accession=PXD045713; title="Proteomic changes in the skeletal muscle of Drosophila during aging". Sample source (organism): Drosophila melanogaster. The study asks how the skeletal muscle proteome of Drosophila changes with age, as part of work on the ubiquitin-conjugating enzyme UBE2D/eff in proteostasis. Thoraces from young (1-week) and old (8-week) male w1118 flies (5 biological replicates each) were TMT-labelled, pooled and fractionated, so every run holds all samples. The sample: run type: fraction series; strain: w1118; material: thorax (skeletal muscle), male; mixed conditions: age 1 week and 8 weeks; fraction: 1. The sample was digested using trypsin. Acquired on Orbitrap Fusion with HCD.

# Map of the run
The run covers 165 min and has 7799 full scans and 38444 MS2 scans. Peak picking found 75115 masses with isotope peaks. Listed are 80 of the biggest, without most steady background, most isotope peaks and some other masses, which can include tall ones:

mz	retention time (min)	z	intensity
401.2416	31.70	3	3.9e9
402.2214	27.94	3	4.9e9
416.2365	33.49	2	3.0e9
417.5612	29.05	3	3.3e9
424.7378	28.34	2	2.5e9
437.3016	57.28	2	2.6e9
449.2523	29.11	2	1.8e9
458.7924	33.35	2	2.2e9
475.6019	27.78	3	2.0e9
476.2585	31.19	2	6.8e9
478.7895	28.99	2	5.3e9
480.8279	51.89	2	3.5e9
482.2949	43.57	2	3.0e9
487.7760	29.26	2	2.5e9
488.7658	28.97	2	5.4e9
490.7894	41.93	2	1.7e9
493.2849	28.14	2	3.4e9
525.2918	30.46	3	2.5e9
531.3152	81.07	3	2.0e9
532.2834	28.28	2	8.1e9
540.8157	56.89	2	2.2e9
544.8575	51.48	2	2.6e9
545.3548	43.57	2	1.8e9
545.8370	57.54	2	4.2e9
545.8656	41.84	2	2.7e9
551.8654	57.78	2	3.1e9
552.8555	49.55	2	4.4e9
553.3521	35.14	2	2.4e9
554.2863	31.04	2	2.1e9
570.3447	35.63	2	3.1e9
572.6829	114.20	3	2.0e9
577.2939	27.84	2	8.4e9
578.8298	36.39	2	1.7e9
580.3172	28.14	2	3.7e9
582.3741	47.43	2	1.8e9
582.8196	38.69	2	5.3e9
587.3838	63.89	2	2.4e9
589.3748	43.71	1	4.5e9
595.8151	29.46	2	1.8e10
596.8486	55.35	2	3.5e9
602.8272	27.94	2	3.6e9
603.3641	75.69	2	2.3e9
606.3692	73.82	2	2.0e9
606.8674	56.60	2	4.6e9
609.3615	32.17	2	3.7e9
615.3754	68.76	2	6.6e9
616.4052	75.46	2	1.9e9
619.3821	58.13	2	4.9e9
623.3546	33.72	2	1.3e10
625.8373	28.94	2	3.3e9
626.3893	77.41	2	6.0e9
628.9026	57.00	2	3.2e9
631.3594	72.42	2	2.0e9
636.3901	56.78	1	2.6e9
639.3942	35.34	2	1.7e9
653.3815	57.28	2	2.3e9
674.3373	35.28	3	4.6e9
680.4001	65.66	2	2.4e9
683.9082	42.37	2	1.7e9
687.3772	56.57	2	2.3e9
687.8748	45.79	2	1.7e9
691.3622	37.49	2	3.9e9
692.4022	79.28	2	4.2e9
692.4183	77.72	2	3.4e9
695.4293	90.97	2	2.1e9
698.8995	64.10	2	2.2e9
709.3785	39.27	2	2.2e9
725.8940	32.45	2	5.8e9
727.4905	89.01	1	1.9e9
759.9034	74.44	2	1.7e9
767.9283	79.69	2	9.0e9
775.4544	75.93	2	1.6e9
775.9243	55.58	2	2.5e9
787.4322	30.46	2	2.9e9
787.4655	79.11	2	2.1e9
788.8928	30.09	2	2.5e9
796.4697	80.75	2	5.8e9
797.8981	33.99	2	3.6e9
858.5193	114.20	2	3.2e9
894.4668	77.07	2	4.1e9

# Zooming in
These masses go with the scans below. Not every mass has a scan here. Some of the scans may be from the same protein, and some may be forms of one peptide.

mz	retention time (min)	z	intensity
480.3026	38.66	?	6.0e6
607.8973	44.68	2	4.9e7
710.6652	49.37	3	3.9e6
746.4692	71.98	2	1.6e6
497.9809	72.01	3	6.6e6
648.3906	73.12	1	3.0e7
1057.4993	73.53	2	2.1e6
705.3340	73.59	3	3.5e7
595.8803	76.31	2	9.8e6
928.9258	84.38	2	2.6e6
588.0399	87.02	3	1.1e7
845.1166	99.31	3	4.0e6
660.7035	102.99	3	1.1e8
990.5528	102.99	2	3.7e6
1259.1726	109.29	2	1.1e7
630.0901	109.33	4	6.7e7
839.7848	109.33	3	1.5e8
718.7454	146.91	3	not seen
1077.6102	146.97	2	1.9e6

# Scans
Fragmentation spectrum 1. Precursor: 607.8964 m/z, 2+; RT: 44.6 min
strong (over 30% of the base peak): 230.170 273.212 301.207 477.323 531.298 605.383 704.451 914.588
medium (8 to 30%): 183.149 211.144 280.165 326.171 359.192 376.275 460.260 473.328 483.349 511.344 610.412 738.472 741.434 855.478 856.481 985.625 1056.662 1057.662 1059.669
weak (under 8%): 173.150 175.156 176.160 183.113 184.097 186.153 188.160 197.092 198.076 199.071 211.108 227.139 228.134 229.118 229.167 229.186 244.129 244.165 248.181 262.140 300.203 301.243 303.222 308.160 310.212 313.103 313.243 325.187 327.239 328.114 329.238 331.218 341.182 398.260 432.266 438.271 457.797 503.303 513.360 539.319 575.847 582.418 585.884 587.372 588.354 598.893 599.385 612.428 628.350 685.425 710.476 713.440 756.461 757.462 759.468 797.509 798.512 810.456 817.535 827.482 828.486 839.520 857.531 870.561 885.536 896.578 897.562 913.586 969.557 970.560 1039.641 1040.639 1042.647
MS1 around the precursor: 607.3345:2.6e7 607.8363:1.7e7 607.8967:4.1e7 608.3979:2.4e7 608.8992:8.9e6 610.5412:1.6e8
Identified fragments: {"int(PI-CO)": 183.149, "int(PI)": 211.144, "int(VQ)": 228.134, "whole tag": 230.170, "a1": 273.212, "b1": 301.207, "int(PIV)": 310.212, "y1": 376.275, "b2": 398.260, "int(PIVQ)": 438.271, "y6(2+)": 457.797, "y2": 477.323, "a3": 483.349, "b3": 511.344, "int(PIVQT)": 539.319, "a4": 582.418, "y3-H2O": 587.372, "y3-NH3": 588.354, "prec-H2O(2+)": 598.893, "prec-NH3(2+)": 599.385, "y3": 605.383, "b4": 610.412, "y4": 704.451, "a5": 710.476, "b5": 738.472, "y5": 817.535, "b6": 839.520, "y6-H2O": 896.578, "y6-NH3": 897.562, "y6": 914.588}
Ranked matches:
* (tmt)-APIVQTK(tmt) | firm

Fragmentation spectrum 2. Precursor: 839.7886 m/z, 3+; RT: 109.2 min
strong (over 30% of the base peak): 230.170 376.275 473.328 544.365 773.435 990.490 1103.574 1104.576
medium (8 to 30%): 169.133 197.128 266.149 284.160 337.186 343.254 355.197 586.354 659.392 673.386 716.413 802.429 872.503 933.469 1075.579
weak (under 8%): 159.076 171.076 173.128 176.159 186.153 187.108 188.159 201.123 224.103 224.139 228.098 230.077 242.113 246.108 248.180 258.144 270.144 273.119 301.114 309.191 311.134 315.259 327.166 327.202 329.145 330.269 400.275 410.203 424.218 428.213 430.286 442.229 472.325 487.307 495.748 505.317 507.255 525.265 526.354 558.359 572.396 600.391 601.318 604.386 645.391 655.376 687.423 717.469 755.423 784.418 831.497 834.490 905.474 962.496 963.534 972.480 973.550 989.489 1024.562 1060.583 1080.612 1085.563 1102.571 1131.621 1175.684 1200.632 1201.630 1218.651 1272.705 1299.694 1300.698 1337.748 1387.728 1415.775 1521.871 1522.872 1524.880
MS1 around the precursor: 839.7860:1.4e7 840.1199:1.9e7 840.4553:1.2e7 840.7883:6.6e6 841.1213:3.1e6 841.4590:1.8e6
Identified fragments: {"int(SA)": 159.076, "int(PV-CO)": 169.133, "int(TV-CO)": 173.128, "int(VS)": 187.108, "int(PV)": 197.128, "int(TV)": 201.123, "int(SAS-H2O)": 228.098, "int(GGD)": 230.077, "whole tag": 230.170, "int(SAS)": 246.108, "int(VSA)": 258.144, "int(PVS-H2O)": 266.149, "int(PVS)": 284.160, "int(GGDA)": 301.114, "a1": 315.259, "int(VGGD)": 329.145, "b1": 343.254, "int(PVSA)": 355.197, "y1": 376.275, "b2": 400.275, "int(PVSAS)": 442.229, "y2": 473.328, "y3-H2O": 526.354, "y3": 544.365, "a3": 558.359, "b3": 586.354, "y11-NH3(2+)": 601.318, "a4": 645.391, "b4-H2O": 655.376, "y4": 659.392, "b4": 673.386, "y5": 716.413, "y6-H2O": 755.423, "y6": 773.435, "b5-H2O": 784.418, "b5": 802.429, "y7": 872.503, "a6": 905.474, "b6": 933.469, "a7": 962.496, "b7-H2O": 972.480, "y8": 973.550, "b7": 990.490, "y9": 1060.583, "a8": 1075.579, "b8-H2O": 1085.563, "b8": 1103.574, "b8 isotope": 1104.576, "y10": 1131.621, "b9": 1200.632, "y11-NH3": 1201.630, "y11": 1218.651, "b10": 1299.694, "y12-NH3": 1300.698}
Ranked matches:
* (tmt)-IGWSEMGIPVSASTVGGDAPK(tmt) | firm

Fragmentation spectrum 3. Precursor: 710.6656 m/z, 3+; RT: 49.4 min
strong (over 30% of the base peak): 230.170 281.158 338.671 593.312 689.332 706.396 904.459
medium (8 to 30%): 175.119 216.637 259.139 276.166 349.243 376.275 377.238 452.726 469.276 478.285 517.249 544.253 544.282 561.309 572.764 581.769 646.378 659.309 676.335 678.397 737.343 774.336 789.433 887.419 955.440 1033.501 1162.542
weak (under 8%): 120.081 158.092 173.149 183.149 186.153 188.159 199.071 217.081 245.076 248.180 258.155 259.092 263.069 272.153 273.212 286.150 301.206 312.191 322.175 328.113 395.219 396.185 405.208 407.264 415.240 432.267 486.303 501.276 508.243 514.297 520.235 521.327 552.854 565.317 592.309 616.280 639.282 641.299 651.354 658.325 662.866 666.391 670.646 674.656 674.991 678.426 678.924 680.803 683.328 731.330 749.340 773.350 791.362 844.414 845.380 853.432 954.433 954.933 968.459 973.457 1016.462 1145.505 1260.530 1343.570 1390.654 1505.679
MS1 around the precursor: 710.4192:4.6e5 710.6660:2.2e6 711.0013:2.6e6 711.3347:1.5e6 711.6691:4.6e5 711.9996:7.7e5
Identified fragments: {"Imm-F": 120.081, "y1-NH3": 158.092, "y1": 175.119, "int(TD-H2O)": 199.071, "y3(2+)": 216.637, "int(TD)": 217.081, "whole tag": 230.170, "int(DE)": 245.076, "y2-H2O": 258.155, "int(EE)": 259.092, "y2-NH3": 259.139, "int(M(ox)D)": 263.069, "y4-H2O(2+)": 272.153, "y2": 276.166, "y4(2+)": 281.158, "int(ER)": 286.150, "y5(2+)": 338.671, "a1": 349.243, "b1": 377.238, "y6(2+)": 396.185, "y3-NH3": 415.240, "y3": 432.267, "y7(2+)": 452.726, "b2": 478.285, "y8-H2O(2+)": 508.243, "y8(2+)": 517.249, "y4-NH3": 544.282, "y4": 561.309, "a3": 565.317, "y9-H2O(2+)": 572.764, "y9(2+)": 581.769, "b3": 593.312, "y10(2+)": 639.282, "y5-H2O": 658.325, "y5-NH3": 659.309, "y5": 676.335, "a4": 678.397, "prec-CH4SO(3+)": 689.332, "b4": 706.396, "y6-H2O": 773.350, "y6-NH3": 774.336, "b5-CH4SO": 789.433, "y6": 791.362, "b5": 853.432, "y7-NH3": 887.419, "b6-CH4SO": 904.459, "b6": 968.459, "y8-NH3": 1016.462, "b7-CH4SO": 1033.501, "y9-NH3": 1145.505, "b8-CH4SO": 1162.542, "y10-NH3": 1260.530, "b10-CH4SO": 1390.654, "b11-CH4SO": 1505.679}
Ranked matches:
* (tmt)-FTDIM(ox)DEEIDDERTR | firm

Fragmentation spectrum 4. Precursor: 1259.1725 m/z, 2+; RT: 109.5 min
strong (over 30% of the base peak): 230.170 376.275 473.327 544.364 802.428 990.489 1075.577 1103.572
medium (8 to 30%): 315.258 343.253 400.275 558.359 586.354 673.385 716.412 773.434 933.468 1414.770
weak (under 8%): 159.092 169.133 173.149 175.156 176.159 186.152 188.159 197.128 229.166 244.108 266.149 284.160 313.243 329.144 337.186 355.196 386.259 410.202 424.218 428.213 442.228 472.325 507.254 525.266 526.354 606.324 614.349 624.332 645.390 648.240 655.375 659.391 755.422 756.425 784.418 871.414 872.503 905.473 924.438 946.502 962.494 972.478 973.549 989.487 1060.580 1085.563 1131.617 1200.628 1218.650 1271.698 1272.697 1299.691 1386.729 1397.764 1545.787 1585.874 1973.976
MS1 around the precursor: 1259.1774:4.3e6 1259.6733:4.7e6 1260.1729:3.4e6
Same neutral mass as scan 2, in a different charge state and at about the same time. The peaks in common include scan 2's y4, y5, y6, y7, y8, y9, y10 and y11.
Identified fragments: {"Imm-W": 159.092, "int(PV-CO)": 169.133, "int(PV)": 197.128, "whole tag": 230.170, "int(GW)": 244.108, "int(PVS-H2O)": 266.149, "int(PVS)": 284.160, "a1": 315.258, "int(VGGD)": 329.144, "b1": 343.253, "int(PVSA)": 355.196, "y1": 376.275, "b2": 400.275, "int(PVSAS)": 442.228, "y2": 473.327, "y3-H2O": 526.354, "y3": 544.364, "a3": 558.359, "b3": 586.354, "a4": 645.390, "b4-H2O": 655.375, "y4": 659.391, "b4": 673.385, "y5": 716.412, "y6-H2O": 755.422, "y6": 773.434, "b5-H2O": 784.418, "b5": 802.428, "y7": 872.503, "a6": 905.473, "b6": 933.468, "a7": 962.494, "b7-H2O": 972.478, "y8": 973.549, "b7": 990.489, "y9": 1060.580, "a8": 1075.577, "b8-H2O": 1085.563, "b8": 1103.572, "y10": 1131.617, "b9": 1200.628, "y11": 1218.650, "a10": 1271.698, "a10 isotope": 1272.697, "b10": 1299.691, "b11": 1386.729, "y13": 1414.770, "b18": 1973.976}
Ranked matches:
* (tmt)-IGWSEMGIPVSASTVGGDAPK(tmt) | firm

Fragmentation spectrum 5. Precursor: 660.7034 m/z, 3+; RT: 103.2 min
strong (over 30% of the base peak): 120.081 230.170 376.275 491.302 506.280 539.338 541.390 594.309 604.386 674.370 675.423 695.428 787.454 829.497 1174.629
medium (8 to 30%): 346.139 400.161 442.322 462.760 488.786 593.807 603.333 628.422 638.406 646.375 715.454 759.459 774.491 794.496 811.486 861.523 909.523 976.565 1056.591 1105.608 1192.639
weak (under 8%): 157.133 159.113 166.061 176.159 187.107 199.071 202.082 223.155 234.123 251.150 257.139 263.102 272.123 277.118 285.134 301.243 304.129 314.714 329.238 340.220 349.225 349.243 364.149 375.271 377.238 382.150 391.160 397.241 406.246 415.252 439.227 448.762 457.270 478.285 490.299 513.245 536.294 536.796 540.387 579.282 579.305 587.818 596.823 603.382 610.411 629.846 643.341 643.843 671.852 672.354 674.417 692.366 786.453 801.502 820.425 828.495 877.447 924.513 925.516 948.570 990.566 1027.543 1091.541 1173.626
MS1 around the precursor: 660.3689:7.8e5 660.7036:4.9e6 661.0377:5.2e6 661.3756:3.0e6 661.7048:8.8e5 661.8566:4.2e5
Identified fragments: {"Imm-F": 120.081, "whole tag": 230.170, "int(DVG)": 272.123, "a1": 349.243, "y1": 376.275, "b1": 377.238, "int(HFD)": 400.161, "b6(2+)": 462.760, "a2": 478.285, "b2": 506.280, "int(LHFD)": 513.245, "b7(2+)": 536.294, "b7(2+) isotope": 536.796, "y2": 539.338, "b8(2+)": 593.807, "b8(2+) isotope": 594.309, "b3": 603.333, "y3": 638.406, "b9(2+)": 643.341, "b9(2+) isotope": 643.843, "a4": 646.375, "b10(2+)": 671.852, "b10(2+) isotope": 672.354, "b4": 674.370, "y4": 695.428, "a5": 759.459, "b5": 787.454, "y5": 794.496, "y6": 909.523, "b6": 924.513, "b6 isotope": 925.516, "y7": 1056.591}
Ranked matches:
* (tmt)-FEPALHFDVGVYK(tmt) | firm

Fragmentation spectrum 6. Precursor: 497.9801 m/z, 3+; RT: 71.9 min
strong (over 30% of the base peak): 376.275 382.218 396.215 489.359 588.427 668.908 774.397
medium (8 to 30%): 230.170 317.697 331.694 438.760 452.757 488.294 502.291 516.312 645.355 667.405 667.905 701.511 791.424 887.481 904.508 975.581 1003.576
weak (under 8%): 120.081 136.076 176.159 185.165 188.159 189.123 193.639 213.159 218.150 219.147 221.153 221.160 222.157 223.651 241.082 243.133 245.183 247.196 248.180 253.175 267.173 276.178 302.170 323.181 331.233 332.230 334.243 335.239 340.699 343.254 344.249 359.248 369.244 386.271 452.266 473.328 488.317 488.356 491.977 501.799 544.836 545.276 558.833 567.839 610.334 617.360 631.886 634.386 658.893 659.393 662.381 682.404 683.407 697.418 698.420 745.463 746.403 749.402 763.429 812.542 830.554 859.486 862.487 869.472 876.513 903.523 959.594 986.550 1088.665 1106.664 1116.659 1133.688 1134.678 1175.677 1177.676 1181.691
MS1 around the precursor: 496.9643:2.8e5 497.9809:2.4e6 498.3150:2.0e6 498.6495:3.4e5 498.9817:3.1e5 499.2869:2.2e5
Identified fragments: {"Imm-F": 120.081, "int(LV-CO)": 185.165, "b1(2+)": 193.639, "int(LV)": 213.159, "whole tag": 230.170, "int(EL)": 243.133, "y2(2+)": 245.183, "b2(2+)": 267.173, "b3-NH3(2+)": 323.181, "b3(2+)": 331.694, "y1-NH3": 359.248, "y1": 376.275, "b1": 386.271, "b4(2+)": 396.215, "b5(2+)": 452.757, "y2": 489.359, "prec-H2O(3+)": 491.977, "b6(2+)": 502.291, "b2-NH3": 516.312, "b7(2+)": 558.833, "y3": 588.427, "a3": 634.386, "b3-NH3": 645.355, "b3": 662.381, "y4": 701.511, "a4": 763.429, "b4-NH3": 774.397, "b4": 791.424, "y5-H2O": 812.542, "y5": 830.554, "a5": 876.513, "b5-NH3": 887.481, "b5": 904.508, "y6": 959.594, "a6": 975.581, "b6-NH3": 986.550, "b6": 1003.576, "a7": 1088.665, "y7": 1106.664, "b7": 1116.659}
Ranked matches:
* (tmt)-RFEELVLK(tmt) | firm

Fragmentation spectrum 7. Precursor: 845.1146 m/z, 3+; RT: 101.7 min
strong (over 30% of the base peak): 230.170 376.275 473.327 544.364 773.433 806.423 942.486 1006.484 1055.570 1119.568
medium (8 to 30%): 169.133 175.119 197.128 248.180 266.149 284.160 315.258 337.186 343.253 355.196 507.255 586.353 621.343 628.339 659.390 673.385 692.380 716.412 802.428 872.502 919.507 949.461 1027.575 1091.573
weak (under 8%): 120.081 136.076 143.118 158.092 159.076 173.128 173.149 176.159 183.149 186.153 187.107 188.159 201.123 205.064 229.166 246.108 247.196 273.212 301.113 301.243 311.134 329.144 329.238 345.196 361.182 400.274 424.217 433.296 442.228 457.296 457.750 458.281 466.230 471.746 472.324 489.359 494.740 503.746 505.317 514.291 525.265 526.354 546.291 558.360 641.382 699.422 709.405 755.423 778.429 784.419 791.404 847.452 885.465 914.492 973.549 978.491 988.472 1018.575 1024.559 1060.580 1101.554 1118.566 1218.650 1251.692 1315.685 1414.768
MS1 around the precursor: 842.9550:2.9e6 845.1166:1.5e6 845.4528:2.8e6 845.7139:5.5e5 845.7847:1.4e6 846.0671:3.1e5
Compared with scan 2, this peptide measures about 15.98 Da heavier. Shared peaks include scan 2's y3, y4, y5, y6, y7, y8, y9 and y11. Shifted by that mass: that scan's b6 to 949.461, b7 to 1006.484, b8 to 1119.568, b10 to 1315.685.
Identified fragments: {"int(SA)": 159.076, "int(PV-CO)": 169.133, "int(TV-CO)": 173.128, "int(VS)": 187.107, "int(PV)": 197.128, "int(TV)": 201.123, "int(M(ox)G)": 205.064, "whole tag": 230.170, "int(SAS)": 246.108, "int(PVS-H2O)": 266.149, "int(PVS)": 284.160, "int(GGDA)": 301.113, "a1": 315.258, "int(VGGD)": 329.144, "b1": 343.253, "int(PVSA)": 355.196, "y1": 376.275, "b2": 400.274, "int(PVSAS)": 442.228, "y2": 473.327, "y3-H2O": 526.354, "y3": 544.364, "a3": 558.360, "b3": 586.353, "y4-H2O": 641.382, "y4": 659.390, "b4": 673.385, "y5": 716.412, "y6-H2O": 755.423, "y6": 773.433, "b5-H2O": 784.419, "b5": 802.428, "y7": 872.502, "b6-CH4SO": 885.465, "b7-CH4SO": 942.486, "b6": 949.461, "y8": 973.549, "a7": 978.491, "b7-H2O": 988.472, "b7": 1006.484, "b8-CH4SO": 1055.570, "y9": 1060.580, "a8": 1091.573, "b8-H2O": 1101.554, "b8": 1119.568, "y11": 1218.650, "b10-CH4SO": 1251.692, "b10": 1315.685, "y13": 1414.768}
Ranked matches:
* (tmt)-IGWSEM(ox)GIPVSASTVGGDAPK(tmt) | firm

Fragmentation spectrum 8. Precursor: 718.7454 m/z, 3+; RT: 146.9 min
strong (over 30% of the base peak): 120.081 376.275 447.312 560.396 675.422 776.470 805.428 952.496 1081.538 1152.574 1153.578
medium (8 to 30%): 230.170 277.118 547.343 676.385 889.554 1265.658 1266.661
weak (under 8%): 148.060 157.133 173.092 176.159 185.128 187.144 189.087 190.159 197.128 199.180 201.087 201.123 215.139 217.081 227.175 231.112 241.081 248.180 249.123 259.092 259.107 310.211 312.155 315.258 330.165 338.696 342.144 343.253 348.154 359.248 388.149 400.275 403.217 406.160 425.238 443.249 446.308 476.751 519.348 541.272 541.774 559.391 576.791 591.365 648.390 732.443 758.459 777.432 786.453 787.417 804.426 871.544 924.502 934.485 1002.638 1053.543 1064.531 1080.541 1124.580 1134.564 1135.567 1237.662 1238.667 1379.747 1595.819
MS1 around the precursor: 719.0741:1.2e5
Identified fragments: {"Imm-F": 120.081, "int(AL-CO)": 157.133, "int(EA-CO)": 173.092, "int(AL)": 185.128, "int(LT-CO)": 187.144, "int(TD-CO)": 189.087, "int(LT-H2O)": 197.128, "int(LL-CO)": 199.180, "int(EA)": 201.087, "int(LT)": 215.139, "int(TD)": 217.081, "int(LL)": 227.175, "whole tag": 230.170, "int(EE-H2O)": 241.081, "int(FE-CO)": 249.123, "int(EE)": 259.092, "int(FE-H2O)": 259.107, "int(FE)": 277.118, "int(LTD-H2O)": 312.155, "a1": 315.258, "int(LTD)": 330.165, "b1": 343.253, "int(FEA)": 348.154, "y1-NH3": 359.248, "y1": 376.275, "int(FEE-H2O)": 388.149, "b2": 400.275, "int(FEE)": 406.160, "int(LLTD)": 443.249, "y2": 447.312, "a3": 519.348, "b3": 547.343, "y3": 560.396, "a4": 648.390, "y4": 675.422, "b4": 676.385, "y5-H2O": 758.459, "y5": 776.470, "a5": 777.432, "b5-H2O": 787.417, "b5": 805.428, "y6-H2O": 871.544, "y6": 889.554, "a6": 924.502, "b6-H2O": 934.485, "b6": 952.496, "y7": 1002.638, "a7": 1053.543, "b7": 1081.538, "a8": 1124.580, "b8-H2O": 1134.564, "b8": 1152.574, "b8 isotope": 1153.578, "a9": 1237.662, "a9 isotope": 1238.667, "b9": 1265.658, "b9 isotope": 1266.661}
Ranked matches:
* (tmt)-LGFEEFEALLTDIAK(tmt) | good

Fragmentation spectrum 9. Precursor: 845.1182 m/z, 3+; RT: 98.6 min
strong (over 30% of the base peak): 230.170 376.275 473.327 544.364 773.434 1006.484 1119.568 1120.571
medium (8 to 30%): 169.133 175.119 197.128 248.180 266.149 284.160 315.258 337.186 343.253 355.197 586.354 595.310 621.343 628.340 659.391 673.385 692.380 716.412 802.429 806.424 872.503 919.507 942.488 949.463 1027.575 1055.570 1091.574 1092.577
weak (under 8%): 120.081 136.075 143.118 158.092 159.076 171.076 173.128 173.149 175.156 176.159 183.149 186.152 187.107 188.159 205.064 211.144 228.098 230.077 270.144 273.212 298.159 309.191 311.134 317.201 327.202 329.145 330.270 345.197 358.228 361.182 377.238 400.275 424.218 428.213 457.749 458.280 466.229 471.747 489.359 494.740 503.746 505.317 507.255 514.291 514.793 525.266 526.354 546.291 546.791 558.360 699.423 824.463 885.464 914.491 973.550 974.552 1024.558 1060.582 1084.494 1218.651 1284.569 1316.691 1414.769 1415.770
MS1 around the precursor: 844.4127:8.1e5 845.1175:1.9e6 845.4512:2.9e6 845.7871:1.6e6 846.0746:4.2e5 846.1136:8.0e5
Same precursor as scan 7, but 3 min earlier. Recurring here: that scan's y4, y5, y6, y7, y8, y9, y11 and y13.
Identified fragments: {"int(SA)": 159.076, "int(PV-CO)": 169.133, "int(IP-CO)": 183.149, "int(VS)": 187.107, "int(PV)": 197.128, "int(M(ox)G)": 205.064, "int(IP)": 211.144, "int(GGD)": 230.077, "whole tag": 230.170, "int(PVS-H2O)": 266.149, "int(PVS)": 284.160, "a1": 315.258, "int(VGGD)": 329.145, "b1": 343.253, "int(PVSA)": 355.197, "y1": 376.275, "b2": 400.275, "y2": 473.327, "y3-H2O": 526.354, "y3": 544.364, "a3": 558.360, "b3": 586.354, "y4": 659.391, "b4": 673.385, "y5": 716.412, "y6": 773.434, "b5": 802.429, "y7": 872.503, "b6-CH4SO": 885.464, "b7-CH4SO": 942.488, "b6": 949.463, "y8": 973.550, "y8 isotope": 974.552, "b7": 1006.484, "b8-CH4SO": 1055.570, "y9": 1060.582, "a8": 1091.574, "a8 isotope": 1092.577, "b8": 1119.568, "b8 isotope": 1120.571, "y11": 1218.651, "y13": 1414.769, "y13 isotope": 1415.770}
Ranked matches:
* (tmt)-IGWSEM(ox)GIPVSASTVGGDAPK(tmt) | firm

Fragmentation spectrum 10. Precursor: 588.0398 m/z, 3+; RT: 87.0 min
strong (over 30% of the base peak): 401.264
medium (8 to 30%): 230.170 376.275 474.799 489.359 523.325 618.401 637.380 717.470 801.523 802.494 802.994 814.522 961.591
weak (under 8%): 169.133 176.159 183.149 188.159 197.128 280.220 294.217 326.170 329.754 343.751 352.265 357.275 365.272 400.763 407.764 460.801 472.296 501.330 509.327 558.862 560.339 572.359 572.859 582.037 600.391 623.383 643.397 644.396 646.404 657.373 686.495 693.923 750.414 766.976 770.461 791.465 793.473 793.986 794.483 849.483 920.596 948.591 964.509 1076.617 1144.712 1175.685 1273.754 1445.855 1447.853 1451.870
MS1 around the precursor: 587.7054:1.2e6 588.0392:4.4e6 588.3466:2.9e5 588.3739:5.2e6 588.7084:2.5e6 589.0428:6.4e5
Identified fragments: {"int(PV-CO)": 169.133, "int(PV)": 197.128, "whole tag": 230.170, "b1(2+)": 294.217, "int(PVE)": 326.170, "b2(2+)": 343.751, "y1": 376.275, "b3(2+)": 401.264, "y5(2+)": 407.764, "y6-H2O(2+)": 472.296, "b4(2+)": 474.799, "y2": 489.359, "b5(2+)": 523.325, "b6(2+)": 572.859, "prec-H2O(3+)": 582.037, "y3-H2O": 600.391, "y3": 618.401, "b7(2+)": 637.380, "b2": 686.495, "b8(2+)": 693.923, "y4": 717.470, "b3": 801.523, "y5": 814.522, "a4": 920.596, "b4": 948.591, "y6": 961.591, "y7": 1076.617, "b6": 1144.712, "y8": 1175.685, "b7": 1273.754}
Ranked matches:
* (tmt)-K(tmt)VDFPVELK(tmt) | firm

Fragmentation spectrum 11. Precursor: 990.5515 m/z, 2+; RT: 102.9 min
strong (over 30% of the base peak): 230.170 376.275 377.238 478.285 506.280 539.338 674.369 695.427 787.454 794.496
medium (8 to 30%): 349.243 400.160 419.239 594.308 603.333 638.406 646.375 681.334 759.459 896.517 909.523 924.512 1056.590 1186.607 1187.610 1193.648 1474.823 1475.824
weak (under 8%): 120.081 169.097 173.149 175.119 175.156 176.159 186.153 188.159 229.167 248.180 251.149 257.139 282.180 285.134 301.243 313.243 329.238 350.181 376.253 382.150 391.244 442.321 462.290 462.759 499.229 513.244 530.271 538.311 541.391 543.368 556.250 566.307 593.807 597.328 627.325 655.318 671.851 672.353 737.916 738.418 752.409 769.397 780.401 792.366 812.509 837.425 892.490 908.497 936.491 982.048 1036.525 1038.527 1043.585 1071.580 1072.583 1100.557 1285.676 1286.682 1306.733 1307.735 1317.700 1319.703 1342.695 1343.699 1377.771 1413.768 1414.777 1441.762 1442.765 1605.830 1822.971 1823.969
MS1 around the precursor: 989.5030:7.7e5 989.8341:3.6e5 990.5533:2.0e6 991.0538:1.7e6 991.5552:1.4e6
Same neutral mass as scan 5, at another charge and at about the same time. The peaks in common include scan 5's b10(2+), y1, y2, y3, y4, y5, y6 and y7.
Identified fragments: {"Imm-F": 120.081, "int(PA)": 169.097, "whole tag": 230.170, "int(LH)": 251.149, "int(HF-CO)": 257.139, "int(PAL)": 282.180, "int(HF)": 285.134, "a1": 349.243, "y1": 376.275, "b1": 377.238, "int(HFD)": 400.160, "int(PALH)": 419.239, "b6(2+)": 462.759, "a2": 478.285, "int(HFDV)": 499.229, "b2": 506.280, "int(LHFD)": 513.244, "y2": 539.338, "int(PALHF)": 566.307, "b8(2+)": 593.807, "b8(2+) isotope": 594.308, "y8(2+)": 597.328, "b3": 603.333, "y3": 638.406, "a4": 646.375, "b10(2+)": 671.851, "b10(2+) isotope": 672.353, "b4": 674.369, "int(PALHFD)": 681.334, "y4": 695.427, "y11(2+)": 737.916, "y11(2+) isotope": 738.418, "a5": 759.459, "b5": 787.454, "y5": 794.496, "y6-NH3": 892.490, "a6": 896.517, "y6": 909.523, "b6": 924.512, "a7": 1043.585, "y7": 1056.590, "b7": 1071.580, "b7 isotope": 1072.583, "b8": 1186.607, "b8 isotope": 1187.610, "y8": 1193.648, "b9": 1285.676, "b9 isotope": 1286.682, "y9": 1306.733, "y9 isotope": 1307.735, "b10": 1342.695, "b10 isotope": 1343.699, "y10": 1377.771, "a11": 1413.768, "a11 isotope": 1414.777, "b11": 1441.762, "b11 isotope": 1442.765, "y11": 1474.823, "y11 isotope": 1475.824}
Ranked matches:
* (tmt)-FEPALHFDVGVYK(tmt) | firm

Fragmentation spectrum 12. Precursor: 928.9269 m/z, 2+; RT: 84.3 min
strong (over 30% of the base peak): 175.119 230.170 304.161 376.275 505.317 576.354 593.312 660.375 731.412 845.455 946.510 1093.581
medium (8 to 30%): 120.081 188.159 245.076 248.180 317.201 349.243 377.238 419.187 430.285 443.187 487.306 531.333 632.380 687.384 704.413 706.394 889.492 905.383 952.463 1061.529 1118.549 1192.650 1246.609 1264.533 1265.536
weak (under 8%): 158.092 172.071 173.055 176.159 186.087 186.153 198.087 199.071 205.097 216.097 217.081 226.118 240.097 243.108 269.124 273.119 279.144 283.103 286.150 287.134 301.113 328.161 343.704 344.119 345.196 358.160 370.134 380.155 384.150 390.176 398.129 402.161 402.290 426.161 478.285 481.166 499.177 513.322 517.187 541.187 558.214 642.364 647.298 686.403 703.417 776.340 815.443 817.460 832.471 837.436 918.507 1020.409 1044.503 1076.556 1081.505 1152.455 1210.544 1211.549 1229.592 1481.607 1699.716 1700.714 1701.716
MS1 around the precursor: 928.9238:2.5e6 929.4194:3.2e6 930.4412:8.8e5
Compared with scan 3, this peptide measures about 273.14 Da lighter. Shared peaks include scan 3's b1, b2, b3, b4 and y1.
Identified fragments: {"Imm-F": 120.081, "y1-NH3": 158.092, "y1": 175.119, "whole tag": 230.170, "y2-H2O": 286.150, "y2-NH3": 287.134, "y2": 304.161, "a1": 349.243, "int(EID)": 358.160, "b1": 377.238, "y3-NH3": 402.161, "y3": 419.187, "b2": 478.285, "y4-NH3": 517.187, "b3": 593.312, "y5": 647.298, "b4": 706.394, "y6": 776.340, "b5": 837.436, "y7": 905.383, "b6": 952.463, "y8": 1020.409, "b7": 1081.505, "b8": 1210.544, "b8 isotope": 1211.549, "y10": 1264.533, "y10 isotope": 1265.536}
Ranked matches:
* (tmt)-FTDIMDEEIDDER | firm

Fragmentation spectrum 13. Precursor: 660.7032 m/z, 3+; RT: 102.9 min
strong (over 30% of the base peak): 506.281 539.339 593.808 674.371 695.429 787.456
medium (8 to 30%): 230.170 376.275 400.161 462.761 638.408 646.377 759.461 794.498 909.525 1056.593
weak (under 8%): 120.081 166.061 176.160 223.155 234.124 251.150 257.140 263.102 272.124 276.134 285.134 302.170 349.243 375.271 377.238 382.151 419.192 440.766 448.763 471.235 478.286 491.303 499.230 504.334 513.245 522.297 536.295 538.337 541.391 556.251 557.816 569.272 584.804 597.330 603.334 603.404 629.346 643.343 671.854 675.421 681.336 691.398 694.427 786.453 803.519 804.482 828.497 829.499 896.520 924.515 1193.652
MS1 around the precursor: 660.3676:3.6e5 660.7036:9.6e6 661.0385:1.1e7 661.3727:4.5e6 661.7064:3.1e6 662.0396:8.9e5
Same precursor as scan 5 and at about the same time. Shared peaks include scan 5's b10(2+), y1, y2, y3, y4, y5, y6 and y7.
Identified fragments: {"Imm-F": 120.081, "int(LH-CO)": 223.155, "whole tag": 230.170, "int(LH)": 251.150, "int(HF-CO)": 257.140, "int(FD)": 263.102, "int(DVG)": 272.124, "int(HF)": 285.134, "a1": 349.243, "y1": 376.275, "b1": 377.238, "int(HFD)": 400.161, "int(FDVG)": 419.192, "b6(2+)": 462.761, "a2": 478.286, "int(HFDV)": 499.230, "b2": 506.281, "int(LHFD)": 513.245, "b7(2+)": 536.295, "y2": 539.339, "b8-H2O(2+)": 584.804, "b8(2+)": 593.808, "y8(2+)": 597.330, "b3": 603.334, "y3": 638.408, "b9(2+)": 643.343, "a4": 646.377, "b10(2+)": 671.854, "b4": 674.371, "int(PALHFD)": 681.336, "y4": 695.429, "a5": 759.461, "b5": 787.456, "y5": 794.498, "a6": 896.520, "y6": 909.525, "b6": 924.515, "y7": 1056.593, "y8": 1193.652}
Ranked matches:
* (tmt)-FEPALHFDVGVYK(tmt) | firm

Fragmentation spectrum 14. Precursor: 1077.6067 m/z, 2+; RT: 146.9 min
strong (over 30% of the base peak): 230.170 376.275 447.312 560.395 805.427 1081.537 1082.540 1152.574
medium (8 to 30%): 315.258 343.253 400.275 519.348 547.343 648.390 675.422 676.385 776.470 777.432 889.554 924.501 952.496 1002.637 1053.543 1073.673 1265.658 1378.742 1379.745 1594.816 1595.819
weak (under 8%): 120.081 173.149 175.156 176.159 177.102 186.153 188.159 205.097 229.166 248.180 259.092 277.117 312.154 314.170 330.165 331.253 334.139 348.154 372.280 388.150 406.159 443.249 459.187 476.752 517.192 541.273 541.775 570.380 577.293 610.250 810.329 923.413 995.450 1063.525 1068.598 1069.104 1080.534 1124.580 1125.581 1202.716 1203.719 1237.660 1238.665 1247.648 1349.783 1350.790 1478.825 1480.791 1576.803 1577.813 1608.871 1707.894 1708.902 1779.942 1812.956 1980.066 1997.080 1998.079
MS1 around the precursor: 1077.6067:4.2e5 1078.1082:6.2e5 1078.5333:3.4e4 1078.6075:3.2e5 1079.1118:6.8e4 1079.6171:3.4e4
The same neutral mass as scan 8, in a different charge state and at about the same time. The peaks in common include scan 8's b9, y1, y2, y3, y4, y5, y6 and y7.
Identified fragments: {"Imm-F": 120.081, "int(GF-CO)": 177.102, "int(GF)": 205.097, "whole tag": 230.170, "int(EE)": 259.092, "int(FE)": 277.117, "int(LTD-H2O)": 312.154, "int(EAL)": 314.170, "a1": 315.258, "int(LTD)": 330.165, "int(GFE)": 334.139, "b1": 343.253, "int(FEA)": 348.154, "a2": 372.280, "y1": 376.275, "int(FEE-H2O)": 388.150, "b2": 400.275, "int(FEE)": 406.159, "int(LLTD)": 443.249, "y2": 447.312, "a3": 519.348, "b3": 547.343, "y3": 560.395, "a4": 648.390, "y4": 675.422, "b4": 676.385, "y5": 776.470, "a5": 777.432, "b5": 805.427, "y6": 889.554, "a6": 924.501, "b6": 952.496, "y7": 1002.637, "a7": 1053.543, "b7-H2O": 1063.525, "prec-H2O(2+)": 1068.598, "y8": 1073.673, "b7": 1081.537, "b7 isotope": 1082.540, "a8": 1124.580, "a8 isotope": 1125.581, "b8": 1152.574, "y9": 1202.716, "y9 isotope": 1203.719, "a9": 1237.660, "a9 isotope": 1238.665, "b9-H2O": 1247.648, "b9": 1265.658, "y10": 1349.783, "y10 isotope": 1350.790, "b10": 1378.742, "b10 isotope": 1379.745, "y11": 1478.825, "b12-H2O": 1576.803, "b12-H2O isotope": 1577.813, "b12": 1594.816, "b12 isotope": 1595.819, "b13": 1707.894}
Ranked matches:
* (tmt)-LGFEEFEALLTDIAK(tmt) | firm

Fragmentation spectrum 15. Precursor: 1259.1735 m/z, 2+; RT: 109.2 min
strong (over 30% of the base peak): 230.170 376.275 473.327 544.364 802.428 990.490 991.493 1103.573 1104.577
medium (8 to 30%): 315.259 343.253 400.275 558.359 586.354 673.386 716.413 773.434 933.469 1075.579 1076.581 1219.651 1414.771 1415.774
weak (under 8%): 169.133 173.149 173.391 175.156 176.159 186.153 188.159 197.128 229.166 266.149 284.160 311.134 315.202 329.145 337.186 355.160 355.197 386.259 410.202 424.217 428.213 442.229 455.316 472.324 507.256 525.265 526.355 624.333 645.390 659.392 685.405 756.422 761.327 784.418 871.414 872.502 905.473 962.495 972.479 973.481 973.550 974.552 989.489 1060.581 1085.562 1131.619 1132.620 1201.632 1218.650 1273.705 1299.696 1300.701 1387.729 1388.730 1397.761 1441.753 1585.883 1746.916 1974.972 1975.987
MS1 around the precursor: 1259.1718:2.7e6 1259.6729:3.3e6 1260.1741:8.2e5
The same precursor as scan 4 and at about the same time. The peaks in common include scan 4's y5, y6, y7, y8, y9, y10, y11 and y13.
Identified fragments: {"int(PV-CO)": 169.133, "int(PV)": 197.128, "whole tag": 230.170, "int(PVS-H2O)": 266.149, "int(PVS)": 284.160, "a1": 315.259, "int(VGGD)": 329.145, "b1": 343.253, "int(PVSA)": 355.197, "y1": 376.275, "b2": 400.275, "int(PVSAS)": 442.229, "y2-H2O": 455.316, "y2": 473.327, "y3-H2O": 526.355, "y3": 544.364, "a3": 558.359, "b3": 586.354, "a4": 645.390, "y4": 659.392, "b4": 673.386, "y5": 716.413, "y6": 773.434, "b5-H2O": 784.418, "b5": 802.428, "y7": 872.502, "a6": 905.473, "b6": 933.469, "a7": 962.495, "b7-H2O": 972.479, "y8": 973.550, "y8 isotope": 974.552, "b7": 990.490, "b7 isotope": 991.493, "y9": 1060.581, "a8": 1075.579, "a8 isotope": 1076.581, "b8-H2O": 1085.562, "b8": 1103.573, "b8 isotope": 1104.577, "y10": 1131.619, "y10 isotope": 1132.620, "y11-NH3": 1201.632, "y11": 1218.650, "y11 isotope": 1219.651, "b10": 1299.696, "y12-NH3": 1300.701, "y13": 1414.771, "y13 isotope": 1415.774}
Ranked matches:
* (tmt)-IGWSEMGIPVSASTVGGDAPK(tmt) | firm

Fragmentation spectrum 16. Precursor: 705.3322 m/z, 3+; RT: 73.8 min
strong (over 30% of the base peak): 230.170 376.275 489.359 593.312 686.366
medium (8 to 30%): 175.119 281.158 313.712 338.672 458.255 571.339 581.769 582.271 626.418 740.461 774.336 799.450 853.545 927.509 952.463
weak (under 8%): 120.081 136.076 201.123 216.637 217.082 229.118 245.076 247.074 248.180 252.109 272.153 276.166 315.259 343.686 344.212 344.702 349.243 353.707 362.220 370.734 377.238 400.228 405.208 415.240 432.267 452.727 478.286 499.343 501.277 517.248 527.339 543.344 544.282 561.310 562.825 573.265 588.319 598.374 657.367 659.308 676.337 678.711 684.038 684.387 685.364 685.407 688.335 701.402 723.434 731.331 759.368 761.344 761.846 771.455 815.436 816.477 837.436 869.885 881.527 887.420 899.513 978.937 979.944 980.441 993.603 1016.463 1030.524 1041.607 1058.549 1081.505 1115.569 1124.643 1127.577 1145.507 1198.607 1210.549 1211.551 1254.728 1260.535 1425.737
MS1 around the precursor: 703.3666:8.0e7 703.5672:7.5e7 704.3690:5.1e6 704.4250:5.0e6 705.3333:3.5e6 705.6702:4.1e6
Against scan 3, this peptide measures about 16.00 Da lighter. The peaks in common include that scan's y3(2+), y4, y4(2+), y5, y5(2+), y7(2+), y8(2+) and y9(2+). Shifted by that mass: that scan's b5 to 837.436, b6 to 952.463.
Identified fragments: {"Imm-F": 120.081, "y1": 175.119, "y3(2+)": 216.637, "whole tag": 230.170, "y4-H2O(2+)": 272.153, "y2": 276.166, "y4(2+)": 281.158, "y5(2+)": 338.672, "a1": 349.243, "b1": 377.238, "y3-NH3": 415.240, "y3": 432.267, "y7(2+)": 452.727, "b2": 478.286, "y8(2+)": 517.248, "y4-NH3": 544.282, "y4": 561.310, "y9(2+)": 581.769, "y9(2+) isotope": 582.271, "b3": 593.312, "y5-NH3": 659.308, "y5": 676.337, "y12(2+)": 761.344, "y6-NH3": 774.336, "b5": 837.436, "y7-NH3": 887.420, "b6": 952.463, "y8-NH3": 1016.463, "b7": 1081.505, "y9-NH3": 1145.507, "b8": 1210.549, "b8 isotope": 1211.551, "y10-NH3": 1260.535}
Ranked matches:
* (tmt)-FTDIMDEEIDDERTR | firm
Apparently also in the isolation window: (tmt)-GGNIDIQMGM(ox)LNHLK(tmt) [z=3] - b2 344.212, y1 376.275, b3 458.255, y2 489.359, b4 571.339, y3 626.418, b5 686.366, y4 740.461, b6 799.450, y5 853.545, b7 927.509, b8 1058.549, b9 1115.569

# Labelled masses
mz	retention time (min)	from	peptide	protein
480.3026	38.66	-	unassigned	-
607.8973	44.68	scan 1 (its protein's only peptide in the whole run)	(tmt)-APIVQTK(tmt)	sra (rests on one peptide)
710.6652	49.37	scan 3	(tmt)-FTDIM(ox)DEEIDDERTR	Obsc
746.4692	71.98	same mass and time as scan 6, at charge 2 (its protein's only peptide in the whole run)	(tmt)-RFEELVLK(tmt)	Tdc2 (rests on one peptide)
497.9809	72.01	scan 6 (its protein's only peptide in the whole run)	(tmt)-RFEELVLK(tmt)	Tdc2 (rests on one peptide)
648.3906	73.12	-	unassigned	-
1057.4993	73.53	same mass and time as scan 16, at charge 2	(tmt)-FTDIMDEEIDDERTR	Obsc
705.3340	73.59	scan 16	(tmt)-FTDIMDEEIDDERTR	Obsc
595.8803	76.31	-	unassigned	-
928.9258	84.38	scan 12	(tmt)-FTDIMDEEIDDER	Obsc
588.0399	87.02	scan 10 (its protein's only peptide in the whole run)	(tmt)-K(tmt)VDFPVELK(tmt)	Usp10 (rests on one peptide)
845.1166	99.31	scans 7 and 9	(tmt)-IGWSEM(ox)GIPVSASTVGGDAPK(tmt)	Obsc
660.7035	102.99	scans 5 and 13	(tmt)-FEPALHFDVGVYK(tmt)	Obsc
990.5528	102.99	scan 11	(tmt)-FEPALHFDVGVYK(tmt)	Obsc
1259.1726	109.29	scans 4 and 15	(tmt)-IGWSEMGIPVSASTVGGDAPK(tmt)	Obsc
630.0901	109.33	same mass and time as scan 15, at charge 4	(tmt)-IGWSEMGIPVSASTVGGDAPK(tmt)	Obsc
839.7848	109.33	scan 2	(tmt)-IGWSEMGIPVSASTVGGDAPK(tmt)	Obsc
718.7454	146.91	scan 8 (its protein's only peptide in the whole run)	(tmt)-LGFEEFEALLTDIAK(tmt)	CalpB (rests on one peptide)
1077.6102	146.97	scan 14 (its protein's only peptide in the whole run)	(tmt)-LGFEEFEALLTDIAK(tmt)	CalpB (rests on one peptide)

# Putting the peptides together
- Scans 2, 3, 4, 5, 7, 9, 11, 12, 13, 15 and 16: 4 peptides of Protein Obscurin (Obsc, A8DYP0). These scans cover residues 3596-3610, 3714-3726 and 3827-3847 of its 4218 residues.